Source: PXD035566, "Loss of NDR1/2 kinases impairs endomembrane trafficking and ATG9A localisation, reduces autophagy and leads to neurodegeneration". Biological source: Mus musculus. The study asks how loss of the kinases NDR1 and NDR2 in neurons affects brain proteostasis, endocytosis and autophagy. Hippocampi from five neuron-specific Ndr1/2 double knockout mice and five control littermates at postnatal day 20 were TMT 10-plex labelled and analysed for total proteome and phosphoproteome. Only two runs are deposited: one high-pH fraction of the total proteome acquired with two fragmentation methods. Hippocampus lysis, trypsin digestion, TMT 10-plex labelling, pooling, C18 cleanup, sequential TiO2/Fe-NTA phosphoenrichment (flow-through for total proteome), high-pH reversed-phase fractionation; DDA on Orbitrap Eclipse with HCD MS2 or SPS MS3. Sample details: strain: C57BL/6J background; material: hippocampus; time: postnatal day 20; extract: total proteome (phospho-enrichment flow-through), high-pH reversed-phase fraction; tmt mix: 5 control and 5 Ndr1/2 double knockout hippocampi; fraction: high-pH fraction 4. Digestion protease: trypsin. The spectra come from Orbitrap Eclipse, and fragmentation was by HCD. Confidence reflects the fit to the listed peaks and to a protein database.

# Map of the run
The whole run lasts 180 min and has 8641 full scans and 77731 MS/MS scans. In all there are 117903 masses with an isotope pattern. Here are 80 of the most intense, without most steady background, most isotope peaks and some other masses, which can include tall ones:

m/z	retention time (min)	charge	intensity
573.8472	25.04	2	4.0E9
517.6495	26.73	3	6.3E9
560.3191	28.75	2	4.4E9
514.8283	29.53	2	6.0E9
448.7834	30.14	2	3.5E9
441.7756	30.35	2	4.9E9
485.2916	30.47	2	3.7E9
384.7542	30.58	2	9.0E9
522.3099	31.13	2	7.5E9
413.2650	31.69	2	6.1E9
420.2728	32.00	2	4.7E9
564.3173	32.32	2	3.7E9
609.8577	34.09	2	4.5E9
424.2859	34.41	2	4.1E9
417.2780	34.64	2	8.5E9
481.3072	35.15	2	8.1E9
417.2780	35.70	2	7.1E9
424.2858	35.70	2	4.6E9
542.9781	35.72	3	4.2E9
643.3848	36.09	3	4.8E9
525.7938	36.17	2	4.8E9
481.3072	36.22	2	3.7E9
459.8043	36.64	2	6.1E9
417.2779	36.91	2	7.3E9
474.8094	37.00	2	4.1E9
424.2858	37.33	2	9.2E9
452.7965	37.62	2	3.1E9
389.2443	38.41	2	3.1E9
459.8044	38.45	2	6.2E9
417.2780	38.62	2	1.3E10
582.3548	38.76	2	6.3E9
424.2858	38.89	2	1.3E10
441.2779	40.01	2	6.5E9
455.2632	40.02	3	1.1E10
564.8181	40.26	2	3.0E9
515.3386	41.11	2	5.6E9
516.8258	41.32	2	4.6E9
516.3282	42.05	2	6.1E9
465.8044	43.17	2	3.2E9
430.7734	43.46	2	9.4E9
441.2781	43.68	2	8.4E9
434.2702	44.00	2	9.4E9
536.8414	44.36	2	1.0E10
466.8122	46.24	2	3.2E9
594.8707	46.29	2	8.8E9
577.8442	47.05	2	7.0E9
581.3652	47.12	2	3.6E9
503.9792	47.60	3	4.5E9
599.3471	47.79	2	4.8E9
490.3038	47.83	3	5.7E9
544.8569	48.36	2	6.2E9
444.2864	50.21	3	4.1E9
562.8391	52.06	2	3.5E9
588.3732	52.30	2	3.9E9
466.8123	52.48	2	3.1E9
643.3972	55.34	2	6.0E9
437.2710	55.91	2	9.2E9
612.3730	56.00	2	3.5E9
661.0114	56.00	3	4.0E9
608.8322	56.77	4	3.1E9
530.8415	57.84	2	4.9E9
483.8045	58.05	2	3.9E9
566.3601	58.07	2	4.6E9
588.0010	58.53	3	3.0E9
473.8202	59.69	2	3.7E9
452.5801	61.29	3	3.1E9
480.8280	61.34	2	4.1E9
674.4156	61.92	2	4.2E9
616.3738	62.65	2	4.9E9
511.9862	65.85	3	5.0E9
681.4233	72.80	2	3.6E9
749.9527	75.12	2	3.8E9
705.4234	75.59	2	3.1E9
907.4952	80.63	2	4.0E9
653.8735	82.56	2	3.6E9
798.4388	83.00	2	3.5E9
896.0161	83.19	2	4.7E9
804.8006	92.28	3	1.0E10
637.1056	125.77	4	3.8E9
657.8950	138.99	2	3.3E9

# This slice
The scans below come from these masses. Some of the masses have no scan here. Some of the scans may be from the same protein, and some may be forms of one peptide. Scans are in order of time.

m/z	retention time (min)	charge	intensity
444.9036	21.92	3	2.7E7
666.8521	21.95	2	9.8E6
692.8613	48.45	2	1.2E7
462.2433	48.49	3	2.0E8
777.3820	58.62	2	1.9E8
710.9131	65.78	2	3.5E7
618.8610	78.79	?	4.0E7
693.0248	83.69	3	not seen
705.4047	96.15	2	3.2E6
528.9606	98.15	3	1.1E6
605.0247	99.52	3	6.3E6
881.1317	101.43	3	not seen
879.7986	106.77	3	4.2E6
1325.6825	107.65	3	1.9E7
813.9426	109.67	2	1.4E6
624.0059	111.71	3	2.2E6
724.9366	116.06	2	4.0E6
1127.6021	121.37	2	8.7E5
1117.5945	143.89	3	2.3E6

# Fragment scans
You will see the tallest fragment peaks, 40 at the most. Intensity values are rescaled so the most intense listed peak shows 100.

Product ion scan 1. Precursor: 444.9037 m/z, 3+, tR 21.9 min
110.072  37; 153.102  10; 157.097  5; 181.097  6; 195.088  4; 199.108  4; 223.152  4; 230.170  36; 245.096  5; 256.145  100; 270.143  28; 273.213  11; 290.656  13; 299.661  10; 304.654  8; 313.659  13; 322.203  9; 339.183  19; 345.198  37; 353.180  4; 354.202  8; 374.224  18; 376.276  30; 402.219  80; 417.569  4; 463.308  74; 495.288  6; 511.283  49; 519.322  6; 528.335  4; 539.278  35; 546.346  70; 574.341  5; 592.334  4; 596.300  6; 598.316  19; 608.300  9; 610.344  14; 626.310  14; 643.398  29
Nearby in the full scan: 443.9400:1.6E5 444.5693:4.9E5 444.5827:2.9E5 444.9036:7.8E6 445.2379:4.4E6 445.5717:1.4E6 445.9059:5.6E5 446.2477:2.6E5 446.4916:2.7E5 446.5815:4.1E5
Rank 1: [+229.1629]-DGHSPM[+15.9949]SK[+229.1629], probability 99%
Fragment annotation:
imm. H	110.07
int(GH)	195.09
y2-H2O 2+	223.15
whole tag	230.17
int(PM[+15.9949])	245.10
b3 2+	270.14
b4-H2O 2+	304.65
b4 2+	313.66
y4-CH4SO 2+	322.20
b1	345.20
b5-H2O 2+	353.18
y4 2+	354.20
a2	374.22
y1	376.28
b2	402.22
y2	463.31
a3	511.28
b3	539.28
y3-CH4SO	546.35
y3-H2O	592.33
a4	598.32
b4-H2O	608.30
y3	610.34
b4	626.31
y4-CH4SO	643.40

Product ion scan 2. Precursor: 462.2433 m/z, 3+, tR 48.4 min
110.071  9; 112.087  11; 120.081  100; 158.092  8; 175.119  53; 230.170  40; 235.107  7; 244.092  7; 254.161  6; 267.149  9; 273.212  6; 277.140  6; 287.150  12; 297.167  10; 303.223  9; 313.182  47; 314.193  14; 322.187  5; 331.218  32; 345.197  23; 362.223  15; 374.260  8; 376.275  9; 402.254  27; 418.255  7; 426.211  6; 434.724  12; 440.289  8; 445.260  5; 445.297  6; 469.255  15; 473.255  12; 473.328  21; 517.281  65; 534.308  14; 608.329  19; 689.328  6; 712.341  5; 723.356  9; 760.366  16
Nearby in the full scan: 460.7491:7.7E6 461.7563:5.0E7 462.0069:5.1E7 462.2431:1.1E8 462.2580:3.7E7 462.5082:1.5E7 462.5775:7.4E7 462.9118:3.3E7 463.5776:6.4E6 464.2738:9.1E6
Rank 1: [+229.1629]-TADQDFFRR, probability 99%
Fragment annotation:
imm. R-NH3	112.09
imm. F	120.08
y1-NH3	158.09
y1	175.12
whole tag	230.17
int(DQ)	244.09
a1	303.22
y4 2+	313.18
y2-NH3	314.19
b1	331.22
a2	374.26
b2	402.25
y6-NH3 2+	426.21
y6 2+	434.72
b3	517.28
y4-NH3	608.33
y5-NH3	723.36
b5	760.37

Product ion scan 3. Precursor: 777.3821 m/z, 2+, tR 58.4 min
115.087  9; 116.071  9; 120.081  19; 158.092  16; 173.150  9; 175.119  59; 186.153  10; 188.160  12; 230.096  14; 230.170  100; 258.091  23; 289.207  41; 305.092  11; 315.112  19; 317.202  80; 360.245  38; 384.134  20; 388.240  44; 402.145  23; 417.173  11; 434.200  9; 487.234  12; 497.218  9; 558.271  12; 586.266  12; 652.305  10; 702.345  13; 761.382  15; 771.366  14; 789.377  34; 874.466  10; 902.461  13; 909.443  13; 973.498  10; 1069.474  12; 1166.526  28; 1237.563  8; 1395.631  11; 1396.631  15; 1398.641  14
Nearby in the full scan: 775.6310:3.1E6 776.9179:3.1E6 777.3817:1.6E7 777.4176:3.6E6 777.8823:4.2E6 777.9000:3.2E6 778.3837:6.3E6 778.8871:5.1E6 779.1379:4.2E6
Rank 1: [+229.1629]-SAPC[+57.0215]GSLAFSGDR, probability 99%
Fragment annotation:
imm. F	120.08
y1-NH3	158.09
y1	175.12
int(PC[+57.0215]-CO)	230.10
whole tag	230.17
int(PC[+57.0215])	258.09
a1	289.21
int(C[+57.0215]GS)	305.09
int(PC[+57.0215]G)	315.11
b1	317.20
a2	360.25
b2	388.24
int(PC[+57.0215]GS)	402.15
y4-NH3	417.17
y4	434.20
int(PC[+57.0215]GSLA)	586.27
y6	652.31
b5	702.35
a6	761.38
b6-H2O	771.37
b6	789.38
a7	874.47
b7	902.46
y9	909.44
b8	973.50
y10	1069.47
y11	1166.53
y12	1237.56

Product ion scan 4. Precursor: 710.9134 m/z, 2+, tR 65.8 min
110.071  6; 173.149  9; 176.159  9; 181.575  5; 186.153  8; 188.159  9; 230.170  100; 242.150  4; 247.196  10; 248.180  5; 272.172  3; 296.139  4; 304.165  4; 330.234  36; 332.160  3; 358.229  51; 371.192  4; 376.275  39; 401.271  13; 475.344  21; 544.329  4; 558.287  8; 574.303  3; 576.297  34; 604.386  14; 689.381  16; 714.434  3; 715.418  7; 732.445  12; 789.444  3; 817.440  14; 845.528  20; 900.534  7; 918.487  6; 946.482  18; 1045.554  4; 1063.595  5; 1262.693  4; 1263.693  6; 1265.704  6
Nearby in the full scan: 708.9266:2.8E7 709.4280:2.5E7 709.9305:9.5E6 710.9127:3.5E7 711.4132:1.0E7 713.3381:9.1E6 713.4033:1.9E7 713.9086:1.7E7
Rank 1: [+229.1629]-QW[+31.9898]LQEVK[+229.1629], probability 90%
Fragment annotation:
whole tag	230.17
int(LQ)	242.15
int(W[+31.9898]L-CO)	304.17
a1	330.23
int(W[+31.9898]L)	332.16
b1	358.23
int(LQE)	371.19
y1	376.28
y2	475.34
b2-H2O	558.29
b2	576.30
y3	604.39
b3	689.38
y4-H2O	714.43
y4-NH3	715.42
y4	732.45
a4	789.44
b4	817.44
y5	845.53
a5	918.49
b5	946.48
b6	1045.55
y6	1063.60

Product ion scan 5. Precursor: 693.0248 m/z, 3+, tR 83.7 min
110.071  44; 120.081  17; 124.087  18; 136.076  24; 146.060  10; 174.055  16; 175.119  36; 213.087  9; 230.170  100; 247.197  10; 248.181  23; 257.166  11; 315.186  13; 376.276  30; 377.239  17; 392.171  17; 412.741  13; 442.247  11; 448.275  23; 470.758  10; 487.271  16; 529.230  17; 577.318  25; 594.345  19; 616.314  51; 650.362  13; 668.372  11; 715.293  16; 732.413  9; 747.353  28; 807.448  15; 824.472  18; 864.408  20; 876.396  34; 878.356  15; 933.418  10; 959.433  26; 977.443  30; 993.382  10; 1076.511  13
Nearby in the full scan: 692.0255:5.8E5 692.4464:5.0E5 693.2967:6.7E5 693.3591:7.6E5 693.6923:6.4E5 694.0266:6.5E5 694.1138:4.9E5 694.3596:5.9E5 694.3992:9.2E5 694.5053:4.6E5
Rank 1: [+229.1629]-GAEEMETVIPVDVM[+15.9949]RR, probability 99%
Fragment annotation:
y1	175.12
whole tag	230.17
b3	487.27
y4	577.32
b4	616.31
b5	747.35
y7-CH4SO	824.47
b6	876.40
b7-H2O	959.43
b7	977.44
b8	1076.51

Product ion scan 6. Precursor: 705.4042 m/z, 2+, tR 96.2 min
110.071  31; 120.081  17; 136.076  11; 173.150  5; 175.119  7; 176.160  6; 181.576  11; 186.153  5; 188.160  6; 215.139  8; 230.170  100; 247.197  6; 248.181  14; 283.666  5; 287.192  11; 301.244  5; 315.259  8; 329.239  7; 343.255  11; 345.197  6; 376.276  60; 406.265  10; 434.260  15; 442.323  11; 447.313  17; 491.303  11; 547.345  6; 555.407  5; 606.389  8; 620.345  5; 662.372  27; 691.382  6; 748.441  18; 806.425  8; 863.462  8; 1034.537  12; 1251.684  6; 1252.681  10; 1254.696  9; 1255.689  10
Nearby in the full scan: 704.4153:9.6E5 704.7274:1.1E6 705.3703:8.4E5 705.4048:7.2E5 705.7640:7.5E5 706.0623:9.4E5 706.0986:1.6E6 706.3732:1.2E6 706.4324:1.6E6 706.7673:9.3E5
Rank 1: [+229.1629]-GFLDGSLDK[+229.1629], probability 99%
Fragment annotation:
imm. F	120.08
whole tag	230.17
b1	287.19
y1	376.28
a2	406.27
b2	434.26
y2	491.30
b3	547.35
b4	662.37
y5	748.44
b6	806.43
y6	863.46
b8	1034.54

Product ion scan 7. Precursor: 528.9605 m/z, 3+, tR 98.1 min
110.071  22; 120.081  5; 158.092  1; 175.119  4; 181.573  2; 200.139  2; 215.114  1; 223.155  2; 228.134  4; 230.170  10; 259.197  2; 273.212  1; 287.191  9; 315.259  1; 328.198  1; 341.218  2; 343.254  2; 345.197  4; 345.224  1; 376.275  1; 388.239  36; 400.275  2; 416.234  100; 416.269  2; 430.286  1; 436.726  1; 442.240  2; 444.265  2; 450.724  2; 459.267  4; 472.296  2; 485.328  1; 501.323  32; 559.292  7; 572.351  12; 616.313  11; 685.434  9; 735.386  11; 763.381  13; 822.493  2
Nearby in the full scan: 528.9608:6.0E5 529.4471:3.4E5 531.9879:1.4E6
Rank 1: [+229.1629]-DVDGFHIINIGR, probability 99%
Fragment annotation:
imm. H	110.07
imm. F	120.08
y1-NH3	158.09
y1	175.12
y2-NH3	215.11
whole tag	230.17
y3-NH3	328.20
int(IIN)	341.22
b1	345.20
y3	345.22
a2	416.27
y4-NH3	442.24
b2	444.27
b6 2+	450.72
y4	459.27
b3	559.29
y5	572.35
b4	616.31
y6	685.43
a5	735.39
b5	763.38
y7	822.49

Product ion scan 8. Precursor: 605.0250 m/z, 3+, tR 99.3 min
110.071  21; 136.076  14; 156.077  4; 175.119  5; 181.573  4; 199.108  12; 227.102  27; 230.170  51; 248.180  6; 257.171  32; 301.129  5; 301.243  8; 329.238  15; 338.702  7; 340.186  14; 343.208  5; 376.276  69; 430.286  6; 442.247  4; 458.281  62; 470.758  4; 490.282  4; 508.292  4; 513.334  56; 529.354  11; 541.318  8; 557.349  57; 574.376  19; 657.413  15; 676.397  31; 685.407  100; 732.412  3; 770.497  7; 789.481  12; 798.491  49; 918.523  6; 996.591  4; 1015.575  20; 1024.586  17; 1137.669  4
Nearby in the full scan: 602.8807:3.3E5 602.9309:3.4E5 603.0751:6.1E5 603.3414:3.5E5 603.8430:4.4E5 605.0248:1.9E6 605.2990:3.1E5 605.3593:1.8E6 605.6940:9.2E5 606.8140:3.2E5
Rank 1: [+229.1629]-VEVQLPELYHK[+229.1629], probability 99%
Fragment annotation:
imm. H	110.07
imm. Y	136.08
int(PE-CO)	199.11
int(PE)	227.10
whole tag	230.17
y2 2+	257.17
int(YH)	301.13
a1	301.24
b1	329.24
y3 2+	338.70
int(LPE)	340.19
y1	376.28
a2	430.29
b2	458.28
y6 2+	508.29
y2	513.33
a3	529.35
b3	557.35
a4	657.41
y3	676.40
b4	685.41
a5	770.50
y4	789.48
b5	798.49
y5	918.52
a7	996.59
y6	1015.58
b7	1024.59
b8	1137.67

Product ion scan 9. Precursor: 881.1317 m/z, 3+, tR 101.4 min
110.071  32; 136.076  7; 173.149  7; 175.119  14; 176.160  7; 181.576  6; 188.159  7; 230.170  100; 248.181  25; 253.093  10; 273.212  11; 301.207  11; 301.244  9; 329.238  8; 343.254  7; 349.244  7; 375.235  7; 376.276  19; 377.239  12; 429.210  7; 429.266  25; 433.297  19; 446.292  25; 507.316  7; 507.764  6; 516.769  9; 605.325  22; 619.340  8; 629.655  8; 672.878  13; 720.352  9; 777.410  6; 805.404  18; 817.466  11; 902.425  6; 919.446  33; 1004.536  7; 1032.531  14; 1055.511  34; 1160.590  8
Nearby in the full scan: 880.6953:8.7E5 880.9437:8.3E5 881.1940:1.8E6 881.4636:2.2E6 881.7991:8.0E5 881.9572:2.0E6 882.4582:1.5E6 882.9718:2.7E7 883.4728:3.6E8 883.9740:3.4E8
Rank 1: [+229.1629]-AQW[+3.9949]GENLQVTLIPTHDTEVTR, probability 90%
Fragment annotation:
imm. H	110.07
y1	175.12
whole tag	230.17
int(HD)	253.09
a1	273.21
b1	301.21
y3	375.24
y7 2+	429.21
b2	429.27
y5	605.33
b3	619.34
y6	720.35
a5	777.41
b5	805.40
b6-NH3	902.43
b6	919.45
a7	1004.54
b7	1032.53
y9	1055.51
b8	1160.59

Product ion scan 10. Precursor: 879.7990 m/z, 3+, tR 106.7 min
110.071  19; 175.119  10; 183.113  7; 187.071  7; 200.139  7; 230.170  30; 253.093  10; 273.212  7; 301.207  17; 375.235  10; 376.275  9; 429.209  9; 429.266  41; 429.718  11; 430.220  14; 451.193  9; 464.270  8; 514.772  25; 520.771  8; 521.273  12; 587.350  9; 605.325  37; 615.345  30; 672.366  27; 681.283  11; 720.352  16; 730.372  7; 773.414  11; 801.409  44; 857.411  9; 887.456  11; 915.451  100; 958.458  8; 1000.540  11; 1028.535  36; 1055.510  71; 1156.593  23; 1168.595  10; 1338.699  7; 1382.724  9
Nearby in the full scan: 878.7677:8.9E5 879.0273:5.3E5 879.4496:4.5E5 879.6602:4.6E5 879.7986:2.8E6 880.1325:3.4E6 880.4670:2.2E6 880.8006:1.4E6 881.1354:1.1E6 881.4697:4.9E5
Compared with scan 9, this peptide measures about 4.00 Da lighter. Shared peaks include that scan's b1, b2, y1, y3, y5, y6, y7 2+ and y9. Shifted by that mass: scan 9's b3 to 615.35, b5 to 801.41, b6 to 915.45, b7 to 1028.54, b8 to 1156.59.
Rank 1: [+229.1629]-AQWGENLQVTLIPTHDTEVTR, probability 99%
Fragment annotation:
imm. H	110.07
y1	175.12
int(GE)	187.07
whole tag	230.17
int(HD)	253.09
a1	273.21
b1	301.21
y3	375.24
y7 2+	429.21
b2	429.27
int(PTHD)	451.19
a3	587.35
y5	605.33
b3	615.35
b4	672.37
int(PTHDTE)	681.28
y6	720.35
a5	773.41
b5	801.41
y7	857.41
a6	887.46
b6	915.45
y8	958.46
a7	1000.54
b7	1028.54
y9	1055.51
b8	1156.59
y10	1168.60
b10-H2O	1338.70
y12	1382.72

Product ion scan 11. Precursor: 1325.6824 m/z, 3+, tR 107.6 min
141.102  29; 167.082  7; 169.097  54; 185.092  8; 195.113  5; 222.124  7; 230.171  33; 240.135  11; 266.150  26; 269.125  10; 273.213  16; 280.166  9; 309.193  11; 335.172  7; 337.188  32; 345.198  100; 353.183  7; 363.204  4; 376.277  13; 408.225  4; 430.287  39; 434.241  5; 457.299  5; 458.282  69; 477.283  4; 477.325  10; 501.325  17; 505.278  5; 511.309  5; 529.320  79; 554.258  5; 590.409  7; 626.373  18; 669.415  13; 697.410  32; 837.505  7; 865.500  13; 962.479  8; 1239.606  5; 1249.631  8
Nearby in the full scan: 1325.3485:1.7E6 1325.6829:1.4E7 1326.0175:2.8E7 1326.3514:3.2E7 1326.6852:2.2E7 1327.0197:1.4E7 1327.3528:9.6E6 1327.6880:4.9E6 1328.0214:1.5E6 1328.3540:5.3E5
Rank 1: [+229.1629]-DLAPAPAPAPAPSLPGNLGDGTLSC[+57.0215]RPEC[+57.0215]SGELTK[+229.1629], probability 90%
Fragment annotation:
int(AP-CO)	141.10
int(PS-H2O)	167.08
int(AP)	169.10
int(PS)	185.09
whole tag	230.17
int(APA)	240.14
int(PAP)	266.15
int(PGN)	269.13
int(APAP)	337.19
b1	345.20
int(PAPS)	353.18
y1	376.28
a2	430.29
int(PAPAP)	434.24
b2	458.28
y2	477.33
a3	501.33
int(PAPAPA)	505.28
b3-H2O	511.31
b3	529.32
int(PGNLGD)	554.26
y3	590.41
b4	626.37
a5	669.42
b5	697.41
a7	837.51
b7	865.50
y15 2+	962.48
y9	1249.63

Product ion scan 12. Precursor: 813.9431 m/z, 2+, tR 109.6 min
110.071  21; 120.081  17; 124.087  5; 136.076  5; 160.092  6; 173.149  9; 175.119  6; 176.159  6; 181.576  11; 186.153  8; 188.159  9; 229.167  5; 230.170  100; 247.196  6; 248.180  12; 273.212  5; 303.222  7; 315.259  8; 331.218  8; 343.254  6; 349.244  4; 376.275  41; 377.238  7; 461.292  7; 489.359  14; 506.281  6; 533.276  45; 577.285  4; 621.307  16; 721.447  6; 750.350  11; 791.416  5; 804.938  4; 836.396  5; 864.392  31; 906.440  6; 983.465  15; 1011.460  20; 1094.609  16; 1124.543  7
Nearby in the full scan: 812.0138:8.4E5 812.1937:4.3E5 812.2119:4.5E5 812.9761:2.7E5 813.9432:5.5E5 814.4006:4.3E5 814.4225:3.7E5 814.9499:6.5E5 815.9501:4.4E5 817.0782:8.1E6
Rank 1: [+229.1629]-TSDPFETMLK[+229.1629], probability 99%
Fragment annotation:
imm. F	120.08
whole tag	230.17
a1	303.22
b1	331.22
y1	376.28
y2	489.36
b3	533.28
y4	721.45
precursor-H2O 2+	804.94
b6	906.44
y7	1094.61

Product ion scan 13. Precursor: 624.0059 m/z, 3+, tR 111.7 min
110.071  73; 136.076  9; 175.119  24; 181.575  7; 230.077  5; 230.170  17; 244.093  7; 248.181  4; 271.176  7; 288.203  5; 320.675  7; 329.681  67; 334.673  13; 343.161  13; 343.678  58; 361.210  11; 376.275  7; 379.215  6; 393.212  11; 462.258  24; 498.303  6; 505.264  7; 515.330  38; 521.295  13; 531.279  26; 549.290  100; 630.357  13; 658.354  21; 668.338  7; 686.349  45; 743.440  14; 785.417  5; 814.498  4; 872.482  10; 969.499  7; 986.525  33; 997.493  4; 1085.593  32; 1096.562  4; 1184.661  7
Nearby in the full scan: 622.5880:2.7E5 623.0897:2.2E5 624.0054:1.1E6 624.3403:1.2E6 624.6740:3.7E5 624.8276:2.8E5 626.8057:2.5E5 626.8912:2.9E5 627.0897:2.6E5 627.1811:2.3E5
Rank 1: [+229.1629]-MTSHVVNEIDNILR, probability 99%
Fragment annotation:
imm. H	110.07
y1	175.12
int(DN)	230.08
whole tag	230.17
int(NE)	244.09
y2-NH3	271.18
y2	288.20
b4-H2O 2+	334.67
int(VNE)	343.16
b4 2+	343.68
b1	361.21
b5 2+	393.21
b2	462.26
y4-NH3	498.30
y4	515.33
a3	521.30
b3-H2O	531.28
b3	549.29
y5	630.36
a4	658.35
b4-H2O	668.34
b4	686.35
y6	743.44
b5	785.42
y7	872.48
y8-NH3	969.50
y8	986.53
y9	1085.59
y10	1184.66

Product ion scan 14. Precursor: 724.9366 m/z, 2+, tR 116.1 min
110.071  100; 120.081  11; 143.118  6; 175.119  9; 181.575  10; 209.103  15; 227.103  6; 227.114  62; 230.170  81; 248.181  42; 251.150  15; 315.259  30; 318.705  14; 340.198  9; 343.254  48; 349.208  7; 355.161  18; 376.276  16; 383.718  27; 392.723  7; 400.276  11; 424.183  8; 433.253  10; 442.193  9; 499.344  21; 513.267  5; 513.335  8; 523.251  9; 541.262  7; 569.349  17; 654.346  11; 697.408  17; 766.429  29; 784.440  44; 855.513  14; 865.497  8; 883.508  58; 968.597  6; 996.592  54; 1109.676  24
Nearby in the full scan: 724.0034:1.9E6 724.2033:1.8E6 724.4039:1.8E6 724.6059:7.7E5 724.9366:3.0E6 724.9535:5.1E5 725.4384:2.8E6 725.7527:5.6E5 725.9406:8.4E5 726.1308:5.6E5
Rank 1: [+229.1629]-IPEQSVLLLHA, probability 99%
Fragment annotation:
imm. H	110.07
y2-H2O	209.10
int(PE)	227.10
y2	227.11
whole tag	230.17
int(LH)	251.15
a1	315.26
y3	340.20
b1	343.25
int(PEQ)	355.16
int(PEQS)	442.19
int(PEQSV)	541.26
b3	569.35
int(PEQSVL)	654.35
b4	697.41
b5-H2O	766.43
b5	784.44
a6	855.51
b6-H2O	865.50
b6	883.51
a7	968.60
b7	996.59
b8	1109.68

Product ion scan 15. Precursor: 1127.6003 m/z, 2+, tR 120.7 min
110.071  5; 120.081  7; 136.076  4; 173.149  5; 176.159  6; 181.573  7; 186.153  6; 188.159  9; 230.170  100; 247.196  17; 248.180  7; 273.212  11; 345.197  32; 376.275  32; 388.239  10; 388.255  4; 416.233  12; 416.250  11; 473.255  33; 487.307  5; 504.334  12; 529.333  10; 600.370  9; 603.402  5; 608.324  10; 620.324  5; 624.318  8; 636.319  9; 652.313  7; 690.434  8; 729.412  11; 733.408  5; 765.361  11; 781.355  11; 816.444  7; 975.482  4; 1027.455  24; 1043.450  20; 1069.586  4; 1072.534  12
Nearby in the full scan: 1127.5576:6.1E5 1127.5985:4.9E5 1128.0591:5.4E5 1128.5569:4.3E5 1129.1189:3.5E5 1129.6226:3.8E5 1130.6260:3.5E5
Rank 1: [+229.1629]-WLAESPVGLPPEEEDK[+229.1629], probability 99%
Fragment annotation:
whole tag	230.17
y1	376.28
a1	388.26
b1	416.25
b2	529.33
b3	600.37
b4	729.41
b5	816.44
y6	975.48
b8	1069.59
y7	1072.53

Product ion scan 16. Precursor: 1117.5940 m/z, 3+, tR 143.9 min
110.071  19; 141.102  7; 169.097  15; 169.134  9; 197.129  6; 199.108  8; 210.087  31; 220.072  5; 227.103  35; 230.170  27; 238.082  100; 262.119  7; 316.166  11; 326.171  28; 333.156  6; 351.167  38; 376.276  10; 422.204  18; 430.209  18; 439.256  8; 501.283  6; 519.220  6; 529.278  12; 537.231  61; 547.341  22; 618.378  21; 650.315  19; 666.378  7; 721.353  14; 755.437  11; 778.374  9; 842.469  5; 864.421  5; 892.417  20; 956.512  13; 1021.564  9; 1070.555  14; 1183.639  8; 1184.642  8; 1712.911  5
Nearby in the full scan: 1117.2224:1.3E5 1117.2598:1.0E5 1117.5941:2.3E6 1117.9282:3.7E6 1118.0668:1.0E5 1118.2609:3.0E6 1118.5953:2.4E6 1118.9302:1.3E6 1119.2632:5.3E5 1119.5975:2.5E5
Rank 1: [+229.1629]-ASYYVVSGNDPANGEPSRAVLDALLEGK[+229.1629], probability 60%; or [+229.1629]-DTPTSAGPNSFNK[+229.1629]GK[+229.1629]HGFSDNQK[+229.1629], probability 10%; or something unlisted, probability 30%
The fragments do not clearly separate these candidates.
Fragment annotation for the first candidate:
whole tag	230.17
y1	376.28

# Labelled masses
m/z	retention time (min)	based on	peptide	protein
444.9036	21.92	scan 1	[+229.1629]-DGHSPM[+15.9949]SK[+229.1629]	Map1a
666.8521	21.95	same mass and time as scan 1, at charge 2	[+229.1629]-DGHSPM[+15.9949]SK[+229.1629]	Map1a
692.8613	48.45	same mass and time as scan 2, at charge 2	[+229.1629]-TADQDFFRR	Map1a
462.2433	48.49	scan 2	[+229.1629]-TADQDFFRR	Map1a
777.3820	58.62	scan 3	[+229.1629]-SAPC[+57.0215]GSLAFSGDR	Map1a
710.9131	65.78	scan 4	[+229.1629]-QW[+31.9898]LQEVK[+229.1629]	Got2
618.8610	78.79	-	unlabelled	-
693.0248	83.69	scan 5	[+229.1629]-GAEEMETVIPVDVM[+15.9949]RR	Park7
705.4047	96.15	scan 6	[+229.1629]-GFLDGSLDK[+229.1629]	Cyp20a1
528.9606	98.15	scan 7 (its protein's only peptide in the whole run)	[+229.1629]-DVDGFHIINIGR	Mthfd2l (rests on one peptide)
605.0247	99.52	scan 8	[+229.1629]-VEVQLPELYHK[+229.1629]	Kcnab1
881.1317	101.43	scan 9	[+229.1629]-AQW[+3.9949]GENLQVTLIPTHDTEVTR	Map1a
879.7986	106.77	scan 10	[+229.1629]-AQWGENLQVTLIPTHDTEVTR	Map1a
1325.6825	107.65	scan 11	[+229.1629]-DLAPAPAPAPAPSLPGNLGDGTLSC[+57.0215]RPEC[+57.0215]SGELTK[+229.1629]	Map1a
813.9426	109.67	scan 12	[+229.1629]-TSDPFETMLK[+229.1629]	Cyp20a1
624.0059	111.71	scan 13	[+229.1629]-MTSHVVNEIDNILR	Kcnab1
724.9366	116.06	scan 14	[+229.1629]-IPEQSVLLLHA	Got2
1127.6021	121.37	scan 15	[+229.1629]-WLAESPVGLPPEEEDK[+229.1629]	Map1a
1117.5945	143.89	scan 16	[+229.1629]-ASYYVVSGNDPANGEPSRAVLDALLEGK[+229.1629] (uncertain)	Map1a, if the peptide is right

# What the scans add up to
- Scans 1, 2, 3, 9, 10, 11 and 15: 6 peptides of Microtubule-associated protein 1A (Map1a, Q9QYR6). These scans cover residues 1743-1758, 2162-2174, 2289-2323, 2634-2641, 2679-2687 and 2718-2738 of its 2776 residues. Scan 16 may belong here too.
- Scans 4 and 14: 2 peptides of Aspartate aminotransferase, mitochondrial (Got2, P05202). These scans cover residues 201-211 and 339-345 of its 430 residues.
- Scans 6 and 12: 2 peptides of Cytochrome P450 20A1 (Cyp20a1, Q8BKE6). These scans cover residues 96-105 and 208-216 of its 462 residues.
- Scans 8 and 13: 2 peptides of Voltage-gated potassium channel subunit beta-1 (Kcnab1, P63143). These scans cover residues 259-269 and 377-390 of its 401 residues.